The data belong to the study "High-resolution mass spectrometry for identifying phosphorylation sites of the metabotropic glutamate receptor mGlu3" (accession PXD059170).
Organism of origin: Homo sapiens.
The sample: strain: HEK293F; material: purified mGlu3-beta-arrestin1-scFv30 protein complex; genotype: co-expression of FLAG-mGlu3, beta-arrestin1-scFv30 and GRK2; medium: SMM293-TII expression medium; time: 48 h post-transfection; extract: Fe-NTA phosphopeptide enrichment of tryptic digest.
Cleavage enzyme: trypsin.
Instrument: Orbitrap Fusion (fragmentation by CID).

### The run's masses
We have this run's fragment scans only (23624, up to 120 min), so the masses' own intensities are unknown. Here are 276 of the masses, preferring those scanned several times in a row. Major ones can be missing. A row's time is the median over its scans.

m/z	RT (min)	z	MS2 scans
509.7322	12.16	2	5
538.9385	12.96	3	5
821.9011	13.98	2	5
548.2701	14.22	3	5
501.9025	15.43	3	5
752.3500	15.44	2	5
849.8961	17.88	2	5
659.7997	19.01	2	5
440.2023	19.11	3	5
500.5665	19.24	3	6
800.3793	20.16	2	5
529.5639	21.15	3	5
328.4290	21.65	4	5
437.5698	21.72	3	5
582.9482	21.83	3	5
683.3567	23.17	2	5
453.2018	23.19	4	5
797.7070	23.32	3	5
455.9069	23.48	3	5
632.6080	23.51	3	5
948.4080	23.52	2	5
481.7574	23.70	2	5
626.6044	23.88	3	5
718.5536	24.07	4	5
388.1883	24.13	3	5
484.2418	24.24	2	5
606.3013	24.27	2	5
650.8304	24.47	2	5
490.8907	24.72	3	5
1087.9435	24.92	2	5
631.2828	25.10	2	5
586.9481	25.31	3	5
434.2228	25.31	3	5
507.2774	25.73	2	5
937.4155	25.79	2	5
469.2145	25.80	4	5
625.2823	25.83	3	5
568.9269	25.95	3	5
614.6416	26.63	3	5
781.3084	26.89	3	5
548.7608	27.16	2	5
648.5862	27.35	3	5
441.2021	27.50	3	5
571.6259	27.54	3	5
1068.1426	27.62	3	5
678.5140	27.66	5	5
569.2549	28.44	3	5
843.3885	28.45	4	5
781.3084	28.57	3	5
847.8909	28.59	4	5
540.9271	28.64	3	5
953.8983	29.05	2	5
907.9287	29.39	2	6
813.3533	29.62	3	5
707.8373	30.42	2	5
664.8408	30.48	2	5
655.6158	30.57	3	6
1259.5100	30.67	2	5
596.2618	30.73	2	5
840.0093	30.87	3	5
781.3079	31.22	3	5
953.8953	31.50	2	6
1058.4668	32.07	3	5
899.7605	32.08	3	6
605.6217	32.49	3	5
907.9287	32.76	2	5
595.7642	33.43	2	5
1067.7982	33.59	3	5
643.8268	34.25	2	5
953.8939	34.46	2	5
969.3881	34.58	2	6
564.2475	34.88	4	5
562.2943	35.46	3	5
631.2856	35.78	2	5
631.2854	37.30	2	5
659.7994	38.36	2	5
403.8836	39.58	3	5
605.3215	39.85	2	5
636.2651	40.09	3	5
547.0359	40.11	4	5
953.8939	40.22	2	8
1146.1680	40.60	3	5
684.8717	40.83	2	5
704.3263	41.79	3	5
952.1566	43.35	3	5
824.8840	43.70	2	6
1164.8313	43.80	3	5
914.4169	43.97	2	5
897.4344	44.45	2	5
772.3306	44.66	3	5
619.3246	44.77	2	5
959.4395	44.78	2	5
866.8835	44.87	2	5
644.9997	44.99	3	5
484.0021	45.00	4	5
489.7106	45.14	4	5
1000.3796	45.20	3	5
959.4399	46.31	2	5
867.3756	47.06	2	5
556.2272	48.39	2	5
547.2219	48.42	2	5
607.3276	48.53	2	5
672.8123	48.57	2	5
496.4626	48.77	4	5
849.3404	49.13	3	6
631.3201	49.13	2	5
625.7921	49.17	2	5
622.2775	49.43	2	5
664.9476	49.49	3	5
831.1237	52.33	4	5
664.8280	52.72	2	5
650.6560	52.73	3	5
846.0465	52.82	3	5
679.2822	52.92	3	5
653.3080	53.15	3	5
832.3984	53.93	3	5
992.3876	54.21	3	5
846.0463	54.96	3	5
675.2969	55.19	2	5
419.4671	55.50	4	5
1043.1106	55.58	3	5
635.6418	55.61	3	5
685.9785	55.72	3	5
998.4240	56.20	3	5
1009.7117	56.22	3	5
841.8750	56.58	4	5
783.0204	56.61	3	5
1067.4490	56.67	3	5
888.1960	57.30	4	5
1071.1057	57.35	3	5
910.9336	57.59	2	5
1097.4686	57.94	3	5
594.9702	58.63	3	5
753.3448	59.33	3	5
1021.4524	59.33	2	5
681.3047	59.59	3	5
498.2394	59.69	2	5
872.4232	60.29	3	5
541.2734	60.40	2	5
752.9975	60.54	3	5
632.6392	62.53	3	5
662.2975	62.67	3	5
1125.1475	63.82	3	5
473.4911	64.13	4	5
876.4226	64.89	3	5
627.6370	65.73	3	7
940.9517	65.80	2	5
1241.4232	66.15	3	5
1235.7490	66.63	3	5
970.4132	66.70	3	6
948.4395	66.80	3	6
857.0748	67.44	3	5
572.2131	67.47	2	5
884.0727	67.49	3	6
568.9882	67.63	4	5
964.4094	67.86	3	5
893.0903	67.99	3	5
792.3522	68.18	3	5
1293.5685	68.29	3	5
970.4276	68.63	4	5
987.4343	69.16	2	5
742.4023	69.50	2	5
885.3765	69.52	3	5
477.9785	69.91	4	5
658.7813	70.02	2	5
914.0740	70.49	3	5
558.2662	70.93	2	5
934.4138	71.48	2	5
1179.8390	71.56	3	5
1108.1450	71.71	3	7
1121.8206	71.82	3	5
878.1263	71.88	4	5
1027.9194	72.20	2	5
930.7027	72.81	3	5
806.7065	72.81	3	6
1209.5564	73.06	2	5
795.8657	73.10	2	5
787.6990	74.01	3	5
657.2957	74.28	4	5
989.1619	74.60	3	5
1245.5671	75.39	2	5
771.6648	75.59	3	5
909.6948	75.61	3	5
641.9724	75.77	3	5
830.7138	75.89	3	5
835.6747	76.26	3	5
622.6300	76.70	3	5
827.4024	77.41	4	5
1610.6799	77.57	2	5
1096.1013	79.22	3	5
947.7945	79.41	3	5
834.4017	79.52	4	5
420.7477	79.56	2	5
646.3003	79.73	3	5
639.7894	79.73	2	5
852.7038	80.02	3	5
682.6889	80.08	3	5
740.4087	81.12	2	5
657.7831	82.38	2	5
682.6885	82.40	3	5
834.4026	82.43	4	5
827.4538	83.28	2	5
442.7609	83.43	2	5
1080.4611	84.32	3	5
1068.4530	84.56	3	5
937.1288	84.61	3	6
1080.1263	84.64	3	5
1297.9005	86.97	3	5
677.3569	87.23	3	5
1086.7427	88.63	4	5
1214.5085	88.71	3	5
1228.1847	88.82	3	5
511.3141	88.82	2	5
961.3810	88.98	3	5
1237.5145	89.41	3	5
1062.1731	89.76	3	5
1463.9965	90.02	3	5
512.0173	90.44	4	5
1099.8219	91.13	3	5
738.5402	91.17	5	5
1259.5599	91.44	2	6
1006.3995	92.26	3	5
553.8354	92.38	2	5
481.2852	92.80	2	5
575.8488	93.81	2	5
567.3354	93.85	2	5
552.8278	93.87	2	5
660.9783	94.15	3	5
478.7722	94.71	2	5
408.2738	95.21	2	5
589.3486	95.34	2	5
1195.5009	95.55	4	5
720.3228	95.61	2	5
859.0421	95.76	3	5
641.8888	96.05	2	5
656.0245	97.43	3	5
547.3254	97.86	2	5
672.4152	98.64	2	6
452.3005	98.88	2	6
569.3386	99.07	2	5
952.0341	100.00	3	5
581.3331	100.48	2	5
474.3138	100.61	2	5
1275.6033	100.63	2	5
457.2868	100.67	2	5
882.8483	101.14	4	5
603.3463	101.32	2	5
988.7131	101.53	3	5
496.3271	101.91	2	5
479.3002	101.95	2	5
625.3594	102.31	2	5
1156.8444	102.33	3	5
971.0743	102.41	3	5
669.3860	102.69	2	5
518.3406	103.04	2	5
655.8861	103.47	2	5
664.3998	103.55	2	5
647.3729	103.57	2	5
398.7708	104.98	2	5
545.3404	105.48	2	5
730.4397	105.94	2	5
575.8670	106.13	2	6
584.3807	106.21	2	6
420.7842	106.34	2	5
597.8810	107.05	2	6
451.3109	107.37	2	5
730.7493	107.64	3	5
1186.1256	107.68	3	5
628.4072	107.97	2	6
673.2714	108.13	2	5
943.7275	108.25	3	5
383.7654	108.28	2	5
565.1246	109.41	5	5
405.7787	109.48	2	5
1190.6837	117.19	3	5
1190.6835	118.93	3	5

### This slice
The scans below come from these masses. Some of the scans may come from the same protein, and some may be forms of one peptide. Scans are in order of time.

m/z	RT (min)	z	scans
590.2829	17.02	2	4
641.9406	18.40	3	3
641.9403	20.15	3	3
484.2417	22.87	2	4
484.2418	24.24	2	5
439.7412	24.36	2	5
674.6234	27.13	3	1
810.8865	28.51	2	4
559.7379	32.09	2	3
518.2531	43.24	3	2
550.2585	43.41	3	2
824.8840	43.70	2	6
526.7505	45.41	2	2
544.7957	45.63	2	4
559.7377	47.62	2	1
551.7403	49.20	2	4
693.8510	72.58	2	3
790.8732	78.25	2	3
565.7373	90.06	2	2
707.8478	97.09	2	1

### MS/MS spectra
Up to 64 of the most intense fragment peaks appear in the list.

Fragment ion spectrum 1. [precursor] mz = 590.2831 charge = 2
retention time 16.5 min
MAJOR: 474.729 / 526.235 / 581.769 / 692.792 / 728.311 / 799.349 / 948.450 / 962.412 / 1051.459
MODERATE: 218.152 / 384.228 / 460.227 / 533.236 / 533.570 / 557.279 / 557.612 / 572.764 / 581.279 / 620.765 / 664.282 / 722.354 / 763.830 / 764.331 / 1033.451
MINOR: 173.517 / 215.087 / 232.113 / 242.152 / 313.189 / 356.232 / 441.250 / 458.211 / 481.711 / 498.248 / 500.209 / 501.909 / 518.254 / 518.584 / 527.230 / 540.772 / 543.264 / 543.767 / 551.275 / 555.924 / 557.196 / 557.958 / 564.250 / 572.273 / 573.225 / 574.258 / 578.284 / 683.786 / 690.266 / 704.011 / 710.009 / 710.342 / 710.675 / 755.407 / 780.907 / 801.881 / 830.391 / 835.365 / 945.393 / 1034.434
What it could be:
* KCPENFNEAK: high, 98%
Annotation:
y2: 218.152
y6: 722.354
y8: 948.450
y8++: 474.729
y9: 1051.459
y9++: 526.235
b2: 232.113
b4: 458.211
b8: 962.412
b8++: 481.711
b9: 1033.451
y9-NH3: 1034.434
b2-NH3: 215.087
b8-NH3: 945.393
precursor-H2O++: 581.279
precursor-NH3++: 581.769

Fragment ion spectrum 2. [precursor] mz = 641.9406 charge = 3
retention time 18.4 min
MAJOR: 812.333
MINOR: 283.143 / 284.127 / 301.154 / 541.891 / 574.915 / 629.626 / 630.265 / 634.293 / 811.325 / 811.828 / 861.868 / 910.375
What it could be:
* NSVPTSQCSDPCAPNEM(ox)K: low, 60%
Annotation:
y5: 634.293
y15++: 812.333
y16++: 861.868
b3: 301.154
b3-H2O: 283.143
b3-NH3: 284.127

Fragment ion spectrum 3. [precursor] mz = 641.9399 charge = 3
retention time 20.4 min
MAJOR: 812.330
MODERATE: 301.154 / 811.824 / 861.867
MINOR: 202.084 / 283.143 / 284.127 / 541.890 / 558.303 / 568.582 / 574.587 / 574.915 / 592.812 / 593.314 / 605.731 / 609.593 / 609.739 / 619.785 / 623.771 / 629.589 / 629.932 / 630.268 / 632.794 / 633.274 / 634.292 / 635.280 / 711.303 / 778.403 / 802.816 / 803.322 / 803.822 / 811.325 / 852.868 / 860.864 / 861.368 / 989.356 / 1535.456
What it could be:
* NSVPTSQCSDPCAPNEM(ox)K: low, 60%
Annotation:
y5: 634.292
y11++: 605.731
y15++: 812.330
y15+++: 541.890
y16++: 861.867
y16+++: 574.915
b2: 202.084
b3: 301.154
y15-H2O++: 803.322
y15-NH3++: 803.822
y16-H2O++: 852.868
b3-H2O: 283.143
b3-NH3: 284.127

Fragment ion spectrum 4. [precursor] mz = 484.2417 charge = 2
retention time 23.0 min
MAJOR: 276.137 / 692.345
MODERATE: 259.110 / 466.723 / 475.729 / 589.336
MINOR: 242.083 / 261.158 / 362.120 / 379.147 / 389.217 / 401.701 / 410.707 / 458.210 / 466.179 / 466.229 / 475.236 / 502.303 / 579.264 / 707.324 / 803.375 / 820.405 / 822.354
What it could be:
* FQCSLQNK: high, 99%
Annotation:
y2: 261.158
y3: 389.217
y4: 502.303
y5: 589.336
y6: 692.345
y7: 820.405
y7++: 410.707
b2: 276.137
b3: 379.147
b4: 466.179
b5: 579.264
b6: 707.324
y7-NH3: 803.375
y7-H2O++: 401.701
b2-NH3: 259.110
b3-NH3: 362.120
precursor-H2O++: 475.236
precursor-NH3++: 475.729

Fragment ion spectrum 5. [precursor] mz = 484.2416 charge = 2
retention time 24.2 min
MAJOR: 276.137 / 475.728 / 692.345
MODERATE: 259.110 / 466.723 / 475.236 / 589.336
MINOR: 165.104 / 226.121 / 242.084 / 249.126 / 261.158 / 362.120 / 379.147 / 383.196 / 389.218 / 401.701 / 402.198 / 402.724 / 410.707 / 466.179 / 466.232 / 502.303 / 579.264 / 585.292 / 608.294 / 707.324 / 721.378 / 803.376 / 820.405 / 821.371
Same precursor as scan 4. Shared peaks include that scan's b6, y2, y3, y4, y5, y6, y7 and y7++.
What it could be:
* FQCSLQNK: high, 99%
Annotation:
y2: 261.158
y3: 389.218
y4: 502.303
y5: 589.336
y6: 692.345
y7: 820.405
y7++: 410.707
b2: 276.137
b3: 379.147
b4: 466.179
b5: 579.264
b6: 707.324
b7: 821.371
y7-NH3: 803.376
y7-H2O++: 401.701
y7-NH3++: 402.198
b2-NH3: 259.110
b3-NH3: 362.120
precursor-H2O++: 475.236
precursor-NH3++: 475.728

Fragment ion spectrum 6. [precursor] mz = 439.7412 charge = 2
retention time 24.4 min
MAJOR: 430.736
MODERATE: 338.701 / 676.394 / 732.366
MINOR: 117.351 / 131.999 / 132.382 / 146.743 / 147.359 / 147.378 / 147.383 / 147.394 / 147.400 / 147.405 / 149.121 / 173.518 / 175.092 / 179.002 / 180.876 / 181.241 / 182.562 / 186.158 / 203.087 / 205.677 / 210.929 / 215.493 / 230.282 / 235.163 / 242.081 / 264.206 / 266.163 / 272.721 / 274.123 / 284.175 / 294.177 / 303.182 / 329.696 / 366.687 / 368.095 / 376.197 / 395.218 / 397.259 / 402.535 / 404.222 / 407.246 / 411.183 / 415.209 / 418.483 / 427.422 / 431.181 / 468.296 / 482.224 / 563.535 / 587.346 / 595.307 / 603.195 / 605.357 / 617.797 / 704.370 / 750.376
What it could be:
* AMAHALHK: high, 99%
Annotation:
y2: 284.175
y3: 397.259
y4: 468.296
y5: 605.357
y5++: 303.182
y6: 676.394
y6++: 338.701
y7++: 404.222
b2: 203.087
b3: 274.123
b4: 411.183
b5: 482.224
b6: 595.307
b7: 732.366
b7++: 366.687
y2-H2O: 266.163
a2: 175.092
a7: 704.370
precursor-H2O++: 430.736

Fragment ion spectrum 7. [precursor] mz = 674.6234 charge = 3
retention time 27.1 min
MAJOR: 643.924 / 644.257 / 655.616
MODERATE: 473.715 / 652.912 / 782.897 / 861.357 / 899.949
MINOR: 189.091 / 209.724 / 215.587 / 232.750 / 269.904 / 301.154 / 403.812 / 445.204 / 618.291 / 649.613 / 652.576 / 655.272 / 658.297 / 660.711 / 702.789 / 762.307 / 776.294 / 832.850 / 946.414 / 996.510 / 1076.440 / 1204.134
What it could be:
* NSVPTSQC(cam)SDPC(cam)APNEMK: low, 60%
Annotation:
y5: 618.291
y8: 946.414
y8++: 473.715
y13++: 762.307
y15++: 861.357
b3: 301.154
b10: 1076.440

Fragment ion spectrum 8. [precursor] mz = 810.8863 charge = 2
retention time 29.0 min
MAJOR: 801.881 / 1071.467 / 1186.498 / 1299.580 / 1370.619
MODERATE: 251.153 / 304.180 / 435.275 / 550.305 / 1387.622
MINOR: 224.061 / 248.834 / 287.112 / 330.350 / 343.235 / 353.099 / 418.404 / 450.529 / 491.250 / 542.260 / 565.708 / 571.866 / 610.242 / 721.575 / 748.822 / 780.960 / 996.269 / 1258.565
What it could be:
* HLAIDSSNYEQESK: high, 99%
Annotation:
y4: 491.250
y9: 1071.467
y10: 1186.498
y11: 1299.580
y12: 1370.619
b2: 251.153
b4: 435.275
b5: 550.305
b12: 1387.622
b3-H2O: 304.180
precursor-H2O++: 801.881

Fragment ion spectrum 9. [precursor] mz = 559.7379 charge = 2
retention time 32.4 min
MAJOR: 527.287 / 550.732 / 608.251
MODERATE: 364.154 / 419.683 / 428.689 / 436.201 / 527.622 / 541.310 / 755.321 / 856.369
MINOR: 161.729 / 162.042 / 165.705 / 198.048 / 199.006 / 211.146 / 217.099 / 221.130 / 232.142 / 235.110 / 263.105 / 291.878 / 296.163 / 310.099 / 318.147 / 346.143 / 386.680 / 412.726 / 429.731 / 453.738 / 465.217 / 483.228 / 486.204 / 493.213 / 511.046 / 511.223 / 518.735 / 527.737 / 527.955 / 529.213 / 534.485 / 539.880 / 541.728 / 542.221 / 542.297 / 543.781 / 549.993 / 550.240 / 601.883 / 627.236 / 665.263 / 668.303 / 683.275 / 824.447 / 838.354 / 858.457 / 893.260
What it could be:
* FDTFGDGM(ox)GR: high, 99%
Annotation:
y2: 232.142
y4: 436.201
y6: 608.251
y7: 755.321
y8: 856.369
y8++: 428.689
y9++: 486.204
b2: 263.105
b3: 364.154
b4: 511.223
b6: 683.275
y8-H2O: 838.354
y8-H2O++: 419.683
b3-H2O: 346.143
b4-H2O: 493.213
b5-H2O: 550.240
b6-H2O: 665.263
a2: 235.110
a4: 483.228
precursor-CH4SO++: 527.737
precursor-H2O++: 550.732

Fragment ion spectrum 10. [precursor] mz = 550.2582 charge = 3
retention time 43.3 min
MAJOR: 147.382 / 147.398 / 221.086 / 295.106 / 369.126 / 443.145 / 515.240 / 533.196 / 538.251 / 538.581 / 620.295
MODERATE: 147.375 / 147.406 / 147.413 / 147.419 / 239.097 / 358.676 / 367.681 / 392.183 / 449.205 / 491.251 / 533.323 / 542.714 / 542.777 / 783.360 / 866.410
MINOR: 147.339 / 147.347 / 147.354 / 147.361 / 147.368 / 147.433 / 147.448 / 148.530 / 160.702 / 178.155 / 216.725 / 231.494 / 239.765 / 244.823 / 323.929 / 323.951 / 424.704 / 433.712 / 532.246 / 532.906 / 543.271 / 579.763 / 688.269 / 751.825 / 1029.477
What it could be: not identified

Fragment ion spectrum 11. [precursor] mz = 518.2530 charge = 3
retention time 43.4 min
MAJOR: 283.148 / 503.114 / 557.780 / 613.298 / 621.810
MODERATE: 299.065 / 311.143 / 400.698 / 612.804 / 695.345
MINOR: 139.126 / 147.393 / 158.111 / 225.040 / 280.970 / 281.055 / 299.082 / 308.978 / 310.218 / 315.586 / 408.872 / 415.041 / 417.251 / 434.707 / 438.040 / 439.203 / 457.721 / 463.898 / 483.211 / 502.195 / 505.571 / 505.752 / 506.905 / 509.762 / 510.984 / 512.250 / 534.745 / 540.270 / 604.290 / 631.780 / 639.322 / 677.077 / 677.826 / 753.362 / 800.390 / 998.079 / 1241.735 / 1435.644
What it could be:
* YFQSLNPYNNHR: high, 99%
Annotation:
y4: 540.270
y6: 800.390
y6++: 400.698
y7++: 457.721
y9++: 557.780
y10++: 621.810
y11++: 695.345
y11+++: 463.898
b2: 311.143
b3: 439.203
b5: 639.322
b6: 753.362
y8-NH3++: 505.752
y10-H2O++: 612.804
y10-NH3++: 613.298
a2: 283.148
precursor-H2O+++: 512.250

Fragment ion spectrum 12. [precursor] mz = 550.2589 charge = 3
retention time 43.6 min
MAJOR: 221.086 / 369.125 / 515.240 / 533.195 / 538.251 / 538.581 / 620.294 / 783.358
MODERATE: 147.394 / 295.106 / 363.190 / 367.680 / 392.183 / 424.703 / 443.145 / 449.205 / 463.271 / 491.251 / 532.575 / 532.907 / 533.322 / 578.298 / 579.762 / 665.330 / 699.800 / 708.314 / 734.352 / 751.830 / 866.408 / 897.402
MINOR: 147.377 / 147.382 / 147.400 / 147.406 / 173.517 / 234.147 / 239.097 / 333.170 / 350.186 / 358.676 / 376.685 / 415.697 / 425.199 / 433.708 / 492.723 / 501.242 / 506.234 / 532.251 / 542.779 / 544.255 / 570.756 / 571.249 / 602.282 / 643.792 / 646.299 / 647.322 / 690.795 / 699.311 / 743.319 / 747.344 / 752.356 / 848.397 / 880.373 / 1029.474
What it could be: unknown

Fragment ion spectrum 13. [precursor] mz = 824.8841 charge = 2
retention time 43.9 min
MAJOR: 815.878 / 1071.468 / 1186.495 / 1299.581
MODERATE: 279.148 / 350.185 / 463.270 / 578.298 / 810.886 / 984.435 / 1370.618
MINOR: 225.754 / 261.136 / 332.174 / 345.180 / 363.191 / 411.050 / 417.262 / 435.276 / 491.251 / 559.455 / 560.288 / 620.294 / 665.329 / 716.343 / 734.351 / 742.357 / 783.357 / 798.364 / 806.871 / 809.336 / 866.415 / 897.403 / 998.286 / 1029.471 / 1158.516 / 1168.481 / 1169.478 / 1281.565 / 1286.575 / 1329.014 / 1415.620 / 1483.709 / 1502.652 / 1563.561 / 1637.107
Against scan 8, this peptide measures about 28.00 Da heavier. Recurring here: scan 8's y4, y9, y10, y11 and y12. Shifted by that mass: scan 8's b2 to 279.148, b4 to 463.270, b5 to 578.298, b12 to 1415.620.
What it could be:
* (fo)-HLAIDSSNYEQESK: fairly high, 85%
Annotation:
y3: 363.191
y4: 491.251
y5: 620.294
y6: 783.357
y7: 897.403
y8: 984.435
y9: 1071.468
y10: 1186.495
y11: 1299.581
y12: 1370.618
y13: 1483.709
y13++: 742.357
b2: 279.148
b3: 350.185
b4: 463.270
b5: 578.298
b6: 665.329
b8: 866.415
b9: 1029.471
b10: 1158.516
b11: 1286.575
b12: 1415.620
b13: 1502.652
y3-H2O: 345.180
y10-H2O: 1168.481
y10-NH3: 1169.478
y11-H2O: 1281.565
b2-H2O: 261.136
b3-H2O: 332.174
b5-H2O: 560.288
b7-H2O: 734.351
a4: 435.276
precursor-H2O++: 815.878

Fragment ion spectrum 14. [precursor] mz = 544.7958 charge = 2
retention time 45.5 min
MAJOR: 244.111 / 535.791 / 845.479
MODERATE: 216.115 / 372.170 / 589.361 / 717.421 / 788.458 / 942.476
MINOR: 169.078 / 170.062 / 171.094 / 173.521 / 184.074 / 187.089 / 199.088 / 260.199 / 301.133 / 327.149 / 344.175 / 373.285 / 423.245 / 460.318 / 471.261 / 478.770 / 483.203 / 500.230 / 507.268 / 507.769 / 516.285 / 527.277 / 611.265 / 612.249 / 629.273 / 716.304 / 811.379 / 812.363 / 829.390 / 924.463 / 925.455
What it could be:
* GWGAQESIIK: high, 99%
Annotation:
y2: 260.199
y3: 373.285
y4: 460.318
y5: 589.361
y6: 717.421
y7: 788.458
y8: 845.479
y8++: 423.245
y9++: 516.285
b2: 244.111
b3: 301.133
b4: 372.170
b5: 500.230
b6: 629.273
b7: 716.304
b8: 829.390
b9: 942.476
y9-NH3++: 507.769
b5-NH3: 483.203
b6-H2O: 611.265
b6-NH3: 612.249
b8-H2O: 811.379
b8-NH3: 812.363
b9-H2O: 924.463
b9-NH3: 925.455
a2: 216.115
a4: 344.175
precursor-H2O++: 535.791

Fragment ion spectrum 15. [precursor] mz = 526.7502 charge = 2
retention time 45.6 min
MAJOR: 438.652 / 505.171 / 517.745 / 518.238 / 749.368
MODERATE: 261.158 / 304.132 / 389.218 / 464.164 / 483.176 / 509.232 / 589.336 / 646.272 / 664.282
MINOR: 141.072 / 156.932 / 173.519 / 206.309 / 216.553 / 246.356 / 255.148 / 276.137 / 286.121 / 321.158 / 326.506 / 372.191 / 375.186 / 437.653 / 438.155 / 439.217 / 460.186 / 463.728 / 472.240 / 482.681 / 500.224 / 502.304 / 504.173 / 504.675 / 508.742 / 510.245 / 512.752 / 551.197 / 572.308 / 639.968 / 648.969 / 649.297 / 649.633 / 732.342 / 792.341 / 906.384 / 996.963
Relative to scan 4, this peptide measures about 85.02 Da heavier. Shared peaks include scan 4's y2, y3, y4 and y5. Shifted by that mass: that scan's b3 to 464.164, b4 to 551.197, b5 to 664.282, b6 to 792.341.
What it could be:
* (fo)-FQC(cam)SLQNK: fairly high, 90%
Annotation:
y2: 261.158
y3: 389.218
y4: 502.304
y5: 589.336
y6: 749.368
y6++: 375.186
y7++: 439.217
b2: 304.132
b3: 464.164
b4: 551.197
b5: 664.282
b6: 792.341
b7: 906.384
y3-NH3: 372.191
y5-NH3: 572.308
y6-NH3: 732.342
b2-H2O: 286.121
b5-H2O: 646.272
a2: 276.137
precursor-H2O++: 517.745
precursor-NH3++: 518.238

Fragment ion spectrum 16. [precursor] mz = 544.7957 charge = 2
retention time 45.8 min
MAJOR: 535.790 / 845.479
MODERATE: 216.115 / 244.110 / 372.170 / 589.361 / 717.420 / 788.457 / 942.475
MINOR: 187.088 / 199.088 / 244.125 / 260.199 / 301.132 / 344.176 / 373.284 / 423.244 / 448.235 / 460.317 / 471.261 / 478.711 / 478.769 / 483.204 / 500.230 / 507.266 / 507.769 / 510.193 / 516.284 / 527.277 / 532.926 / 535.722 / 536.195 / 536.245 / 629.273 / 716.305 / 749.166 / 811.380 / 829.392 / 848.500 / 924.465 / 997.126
Same precursor as scan 14 and at about the same time. Shared peaks include scan 14's y3, y4, y5, y6, y7, y8, y8++ and y9++.
What it could be:
* GWGAQESIIK: high, 99%
Annotation:
y2: 260.199
y3: 373.284
y4: 460.317
y5: 589.361
y6: 717.420
y7: 788.457
y8: 845.479
y8++: 423.244
y9++: 516.284
b2: 244.110
b3: 301.132
b4: 372.170
b5: 500.230
b6: 629.273
b7: 716.305
b8: 829.392
b9: 942.475
y9-NH3++: 507.769
b5-NH3: 483.204
b8-H2O: 811.380
b9-H2O: 924.465
a2: 216.115
a4: 344.176
precursor-H2O++: 535.790

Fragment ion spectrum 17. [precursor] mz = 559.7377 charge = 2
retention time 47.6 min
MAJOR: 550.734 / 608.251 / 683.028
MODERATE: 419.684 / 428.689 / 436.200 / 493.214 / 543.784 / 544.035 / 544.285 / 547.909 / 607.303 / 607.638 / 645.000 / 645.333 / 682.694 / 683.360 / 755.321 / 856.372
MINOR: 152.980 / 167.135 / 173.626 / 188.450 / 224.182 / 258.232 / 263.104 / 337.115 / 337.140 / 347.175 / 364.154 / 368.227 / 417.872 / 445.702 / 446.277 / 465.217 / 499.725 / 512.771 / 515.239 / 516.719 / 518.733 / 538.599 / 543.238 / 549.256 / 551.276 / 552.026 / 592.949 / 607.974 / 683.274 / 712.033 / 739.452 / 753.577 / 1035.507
The same precursor as scan 9, but 15 min later. The peaks in common include scan 9's b2, b3, b6, y4, y6, y7, y8 and y8++.
What it could be:
* FDTFGDGM(ox)GR: fairly high, 90%
Annotation:
y4: 436.200
y6: 608.251
y7: 755.321
y8: 856.372
y8++: 428.689
b2: 263.104
b3: 364.154
b6: 683.274
y8-H2O++: 419.684
b4-H2O: 493.214
precursor-H2O++: 550.734

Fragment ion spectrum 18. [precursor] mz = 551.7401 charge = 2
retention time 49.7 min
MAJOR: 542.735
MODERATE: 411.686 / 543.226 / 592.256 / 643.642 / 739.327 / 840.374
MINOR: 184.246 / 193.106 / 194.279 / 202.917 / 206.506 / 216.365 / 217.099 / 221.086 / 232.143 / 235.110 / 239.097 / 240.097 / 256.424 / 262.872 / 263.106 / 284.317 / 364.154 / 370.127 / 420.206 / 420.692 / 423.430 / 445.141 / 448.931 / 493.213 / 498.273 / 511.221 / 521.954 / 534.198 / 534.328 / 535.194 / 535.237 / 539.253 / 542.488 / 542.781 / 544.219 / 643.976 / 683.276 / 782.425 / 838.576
Relative to scan 17, this peptide measures about 16.00 Da lighter. Recurring here: scan 17's b2, b3 and b6. Shifted by that mass, divided by the ion's charge: that scan's y4 to 420.206, y6 to 592.256, y7 to 739.327, y8 to 840.374, y8++ to 420.692.
What it could be:
* FDTFGDGMGR: high, 99%
Annotation:
y2: 232.143
y4: 420.206
y5: 535.237
y6: 592.256
y7: 739.327
y8: 840.374
y8++: 420.692
b2: 263.106
b3: 364.154
b4: 511.221
b6: 683.276
y8-H2O++: 411.686
b4-H2O: 493.213
a2: 235.110
precursor-H2O++: 542.735
precursor-NH3++: 543.226

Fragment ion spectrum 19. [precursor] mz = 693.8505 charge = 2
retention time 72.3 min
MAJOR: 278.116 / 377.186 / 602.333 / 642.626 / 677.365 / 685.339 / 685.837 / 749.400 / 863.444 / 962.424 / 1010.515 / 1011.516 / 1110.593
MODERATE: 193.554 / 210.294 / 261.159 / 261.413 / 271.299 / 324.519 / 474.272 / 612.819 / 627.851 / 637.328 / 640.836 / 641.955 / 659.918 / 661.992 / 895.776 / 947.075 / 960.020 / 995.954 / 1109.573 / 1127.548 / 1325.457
What it could be:
* YNVFNFQNVGGK: high, 99%
Annotation:
y3: 261.159
y5: 474.272
y6: 602.333
y7: 749.400
y8: 863.444
y9: 1010.515
y10: 1109.573
b2: 278.116
b3: 377.186
precursor-NH3++: 685.339
precursor-NH3++ 13C: 685.837

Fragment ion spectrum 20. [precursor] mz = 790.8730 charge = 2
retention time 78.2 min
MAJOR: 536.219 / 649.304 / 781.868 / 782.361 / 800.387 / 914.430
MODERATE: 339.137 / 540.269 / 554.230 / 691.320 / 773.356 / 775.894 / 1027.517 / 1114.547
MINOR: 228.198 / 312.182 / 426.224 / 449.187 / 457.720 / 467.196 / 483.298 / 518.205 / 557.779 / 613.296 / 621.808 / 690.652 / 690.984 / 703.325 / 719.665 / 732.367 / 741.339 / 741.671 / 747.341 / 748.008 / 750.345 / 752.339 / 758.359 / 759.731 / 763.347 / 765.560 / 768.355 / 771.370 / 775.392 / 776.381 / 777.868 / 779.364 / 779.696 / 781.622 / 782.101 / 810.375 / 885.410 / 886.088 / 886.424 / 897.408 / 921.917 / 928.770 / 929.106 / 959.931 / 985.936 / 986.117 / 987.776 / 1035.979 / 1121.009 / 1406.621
Compared with scan 11, the neutral mass is about 27.99 Da heavier. Shared peaks include that scan's y4, y6, y7++, y9++ and y10++. Moved by the same mass: scan 11's b2 to 339.137, b3 to 467.196.
What it could be:
* (fo)-YFQSLNPYNNHR: fairly high, 85%
Annotation:
y2: 312.182
y3: 426.224
y4: 540.269
y6: 800.387
y7: 914.430
y7++: 457.720
y8: 1027.517
y9: 1114.547
y9++: 557.779
y10++: 621.808
b2: 339.137
b3: 467.196
b4: 554.230
b11: 1406.621
y7-NH3: 897.408
y10-NH3++: 613.296
b3-H2O: 449.187
b4-H2O: 536.219
b5-H2O: 649.304
b6-H2O: 763.347
precursor-H2O++: 781.868
precursor-NH3++: 782.361

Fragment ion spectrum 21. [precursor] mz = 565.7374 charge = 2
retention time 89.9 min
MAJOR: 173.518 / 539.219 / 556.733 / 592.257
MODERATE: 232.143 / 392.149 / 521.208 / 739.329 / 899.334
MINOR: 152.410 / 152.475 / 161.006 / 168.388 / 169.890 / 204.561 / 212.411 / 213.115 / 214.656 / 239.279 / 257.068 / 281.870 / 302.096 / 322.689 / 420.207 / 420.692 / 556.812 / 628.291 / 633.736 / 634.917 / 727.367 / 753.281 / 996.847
Compared with scan 18, this peptide measures about 27.99 Da heavier. The peaks in common include scan 18's y2, y4, y6, y7 and y8++. Shifted by that mass: scan 18's b3 to 392.149, b4 to 539.219.
What it could be:
* (fo)-FDTFGDGMGR: fairly high, 90%
Annotation:
y2: 232.143
y4: 420.207
y6: 592.257
y7: 739.329
y8++: 420.692
b3: 392.149
b4: 539.219
b8: 899.334
b4-H2O: 521.208
precursor-H2O++: 556.733

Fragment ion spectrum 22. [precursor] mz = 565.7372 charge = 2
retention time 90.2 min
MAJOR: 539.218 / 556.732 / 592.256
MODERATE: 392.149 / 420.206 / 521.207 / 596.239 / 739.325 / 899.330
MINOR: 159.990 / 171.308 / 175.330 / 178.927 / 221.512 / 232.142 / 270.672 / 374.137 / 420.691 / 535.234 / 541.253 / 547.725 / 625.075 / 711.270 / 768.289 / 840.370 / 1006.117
The same precursor as scan 21 and at about the same time. Shared peaks include that scan's b3, b4, b8, y2, y4, y6, y7 and y8++.
What it could be:
* (fo)-FDTFGDGMGR: fairly high, 90%
Annotation:
y2: 232.142
y4: 420.206
y5: 535.234
y6: 592.256
y7: 739.325
y8: 840.370
y8++: 420.691
b3: 392.149
b4: 539.218
b5: 596.239
b6: 711.270
b7: 768.289
b8: 899.330
b3-H2O: 374.137
b4-H2O: 521.207
precursor-H2O++: 556.732

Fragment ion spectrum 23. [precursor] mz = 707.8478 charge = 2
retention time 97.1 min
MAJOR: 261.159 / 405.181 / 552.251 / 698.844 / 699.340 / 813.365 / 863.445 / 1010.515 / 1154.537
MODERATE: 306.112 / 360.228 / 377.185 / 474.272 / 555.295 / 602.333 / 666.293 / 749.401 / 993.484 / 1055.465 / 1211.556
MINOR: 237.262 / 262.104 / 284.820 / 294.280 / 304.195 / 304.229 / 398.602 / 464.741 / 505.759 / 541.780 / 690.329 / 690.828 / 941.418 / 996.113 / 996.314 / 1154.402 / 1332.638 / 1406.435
Against scan 19, this peptide measures about 27.99 Da heavier. The peaks in common include that scan's y3, y5, y6, y7, y8 and y9. Shifted by that mass: that scan's b2 to 306.112, b3 to 405.181.
What it could be:
* (fo)-YNVFNFQNVGGK: fairly high, 90%
Annotation:
y3: 261.159
y4: 360.228
y5: 474.272
y6: 602.333
y7: 749.401
y8: 863.445
y9: 1010.515
y9++: 505.759
y10++: 555.295
b2: 306.112
b3: 405.181
b4: 552.251
b5: 666.293
b6: 813.365
b7: 941.418
b8: 1055.465
b9: 1154.537
b10: 1211.556
y9-NH3: 993.484
a3: 377.185
precursor-H2O++: 698.844
precursor-NH3++: 699.340

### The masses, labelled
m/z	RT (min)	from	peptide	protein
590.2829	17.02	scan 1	KCPENFNEAK	GRM3 (or a close relative)
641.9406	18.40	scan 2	NSVPTSQCSDPCAPNEM(ox)K (uncertain)	GRM3, if the peptide is right
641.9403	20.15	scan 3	NSVPTSQCSDPCAPNEM(ox)K (uncertain)	GRM3, if the peptide is right
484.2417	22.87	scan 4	FQCSLQNK	GRM3
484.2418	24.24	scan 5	FQCSLQNK	GRM3
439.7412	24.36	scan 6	AMAHALHK	GRM3
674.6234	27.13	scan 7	NSVPTSQC(cam)SDPC(cam)APNEMK (uncertain)	GRM3, if the peptide is right
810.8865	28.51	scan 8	HLAIDSSNYEQESK	GRM3
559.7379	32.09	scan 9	FDTFGDGM(ox)GR	GRM3
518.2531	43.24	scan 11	YFQSLNPYNNHR	GRM3
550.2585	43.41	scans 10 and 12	unlabelled	-
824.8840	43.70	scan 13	(fo)-HLAIDSSNYEQESK	GRM3
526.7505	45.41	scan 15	(fo)-FQC(cam)SLQNK	GRM3
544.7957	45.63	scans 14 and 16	GWGAQESIIK	GRM3
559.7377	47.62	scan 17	FDTFGDGM(ox)GR	GRM3
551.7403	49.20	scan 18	FDTFGDGMGR	GRM3
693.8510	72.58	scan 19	YNVFNFQNVGGK	GRM3
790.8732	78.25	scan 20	(fo)-YFQSLNPYNNHR	GRM3
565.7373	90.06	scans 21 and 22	(fo)-FDTFGDGMGR	GRM3
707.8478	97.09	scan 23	(fo)-YNVFNFQNVGGK	GRM3

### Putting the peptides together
- Scans 1, 4, 5, 6, 8, 9, 11, 13, 14, 15, 16, 17, 18, 19, 20, 21, 22 and 23: 8 peptides of Metabotropic glutamate receptor 3 (GRM3, Q14832). These scans cover residues 302-311, 336-347, 359-366, 376-389, 399-406, 456-477 and 760-769 of its 879 residues. 1 of the peptides could also come from a close relative. Scans 2, 3 and 7 may belong here too.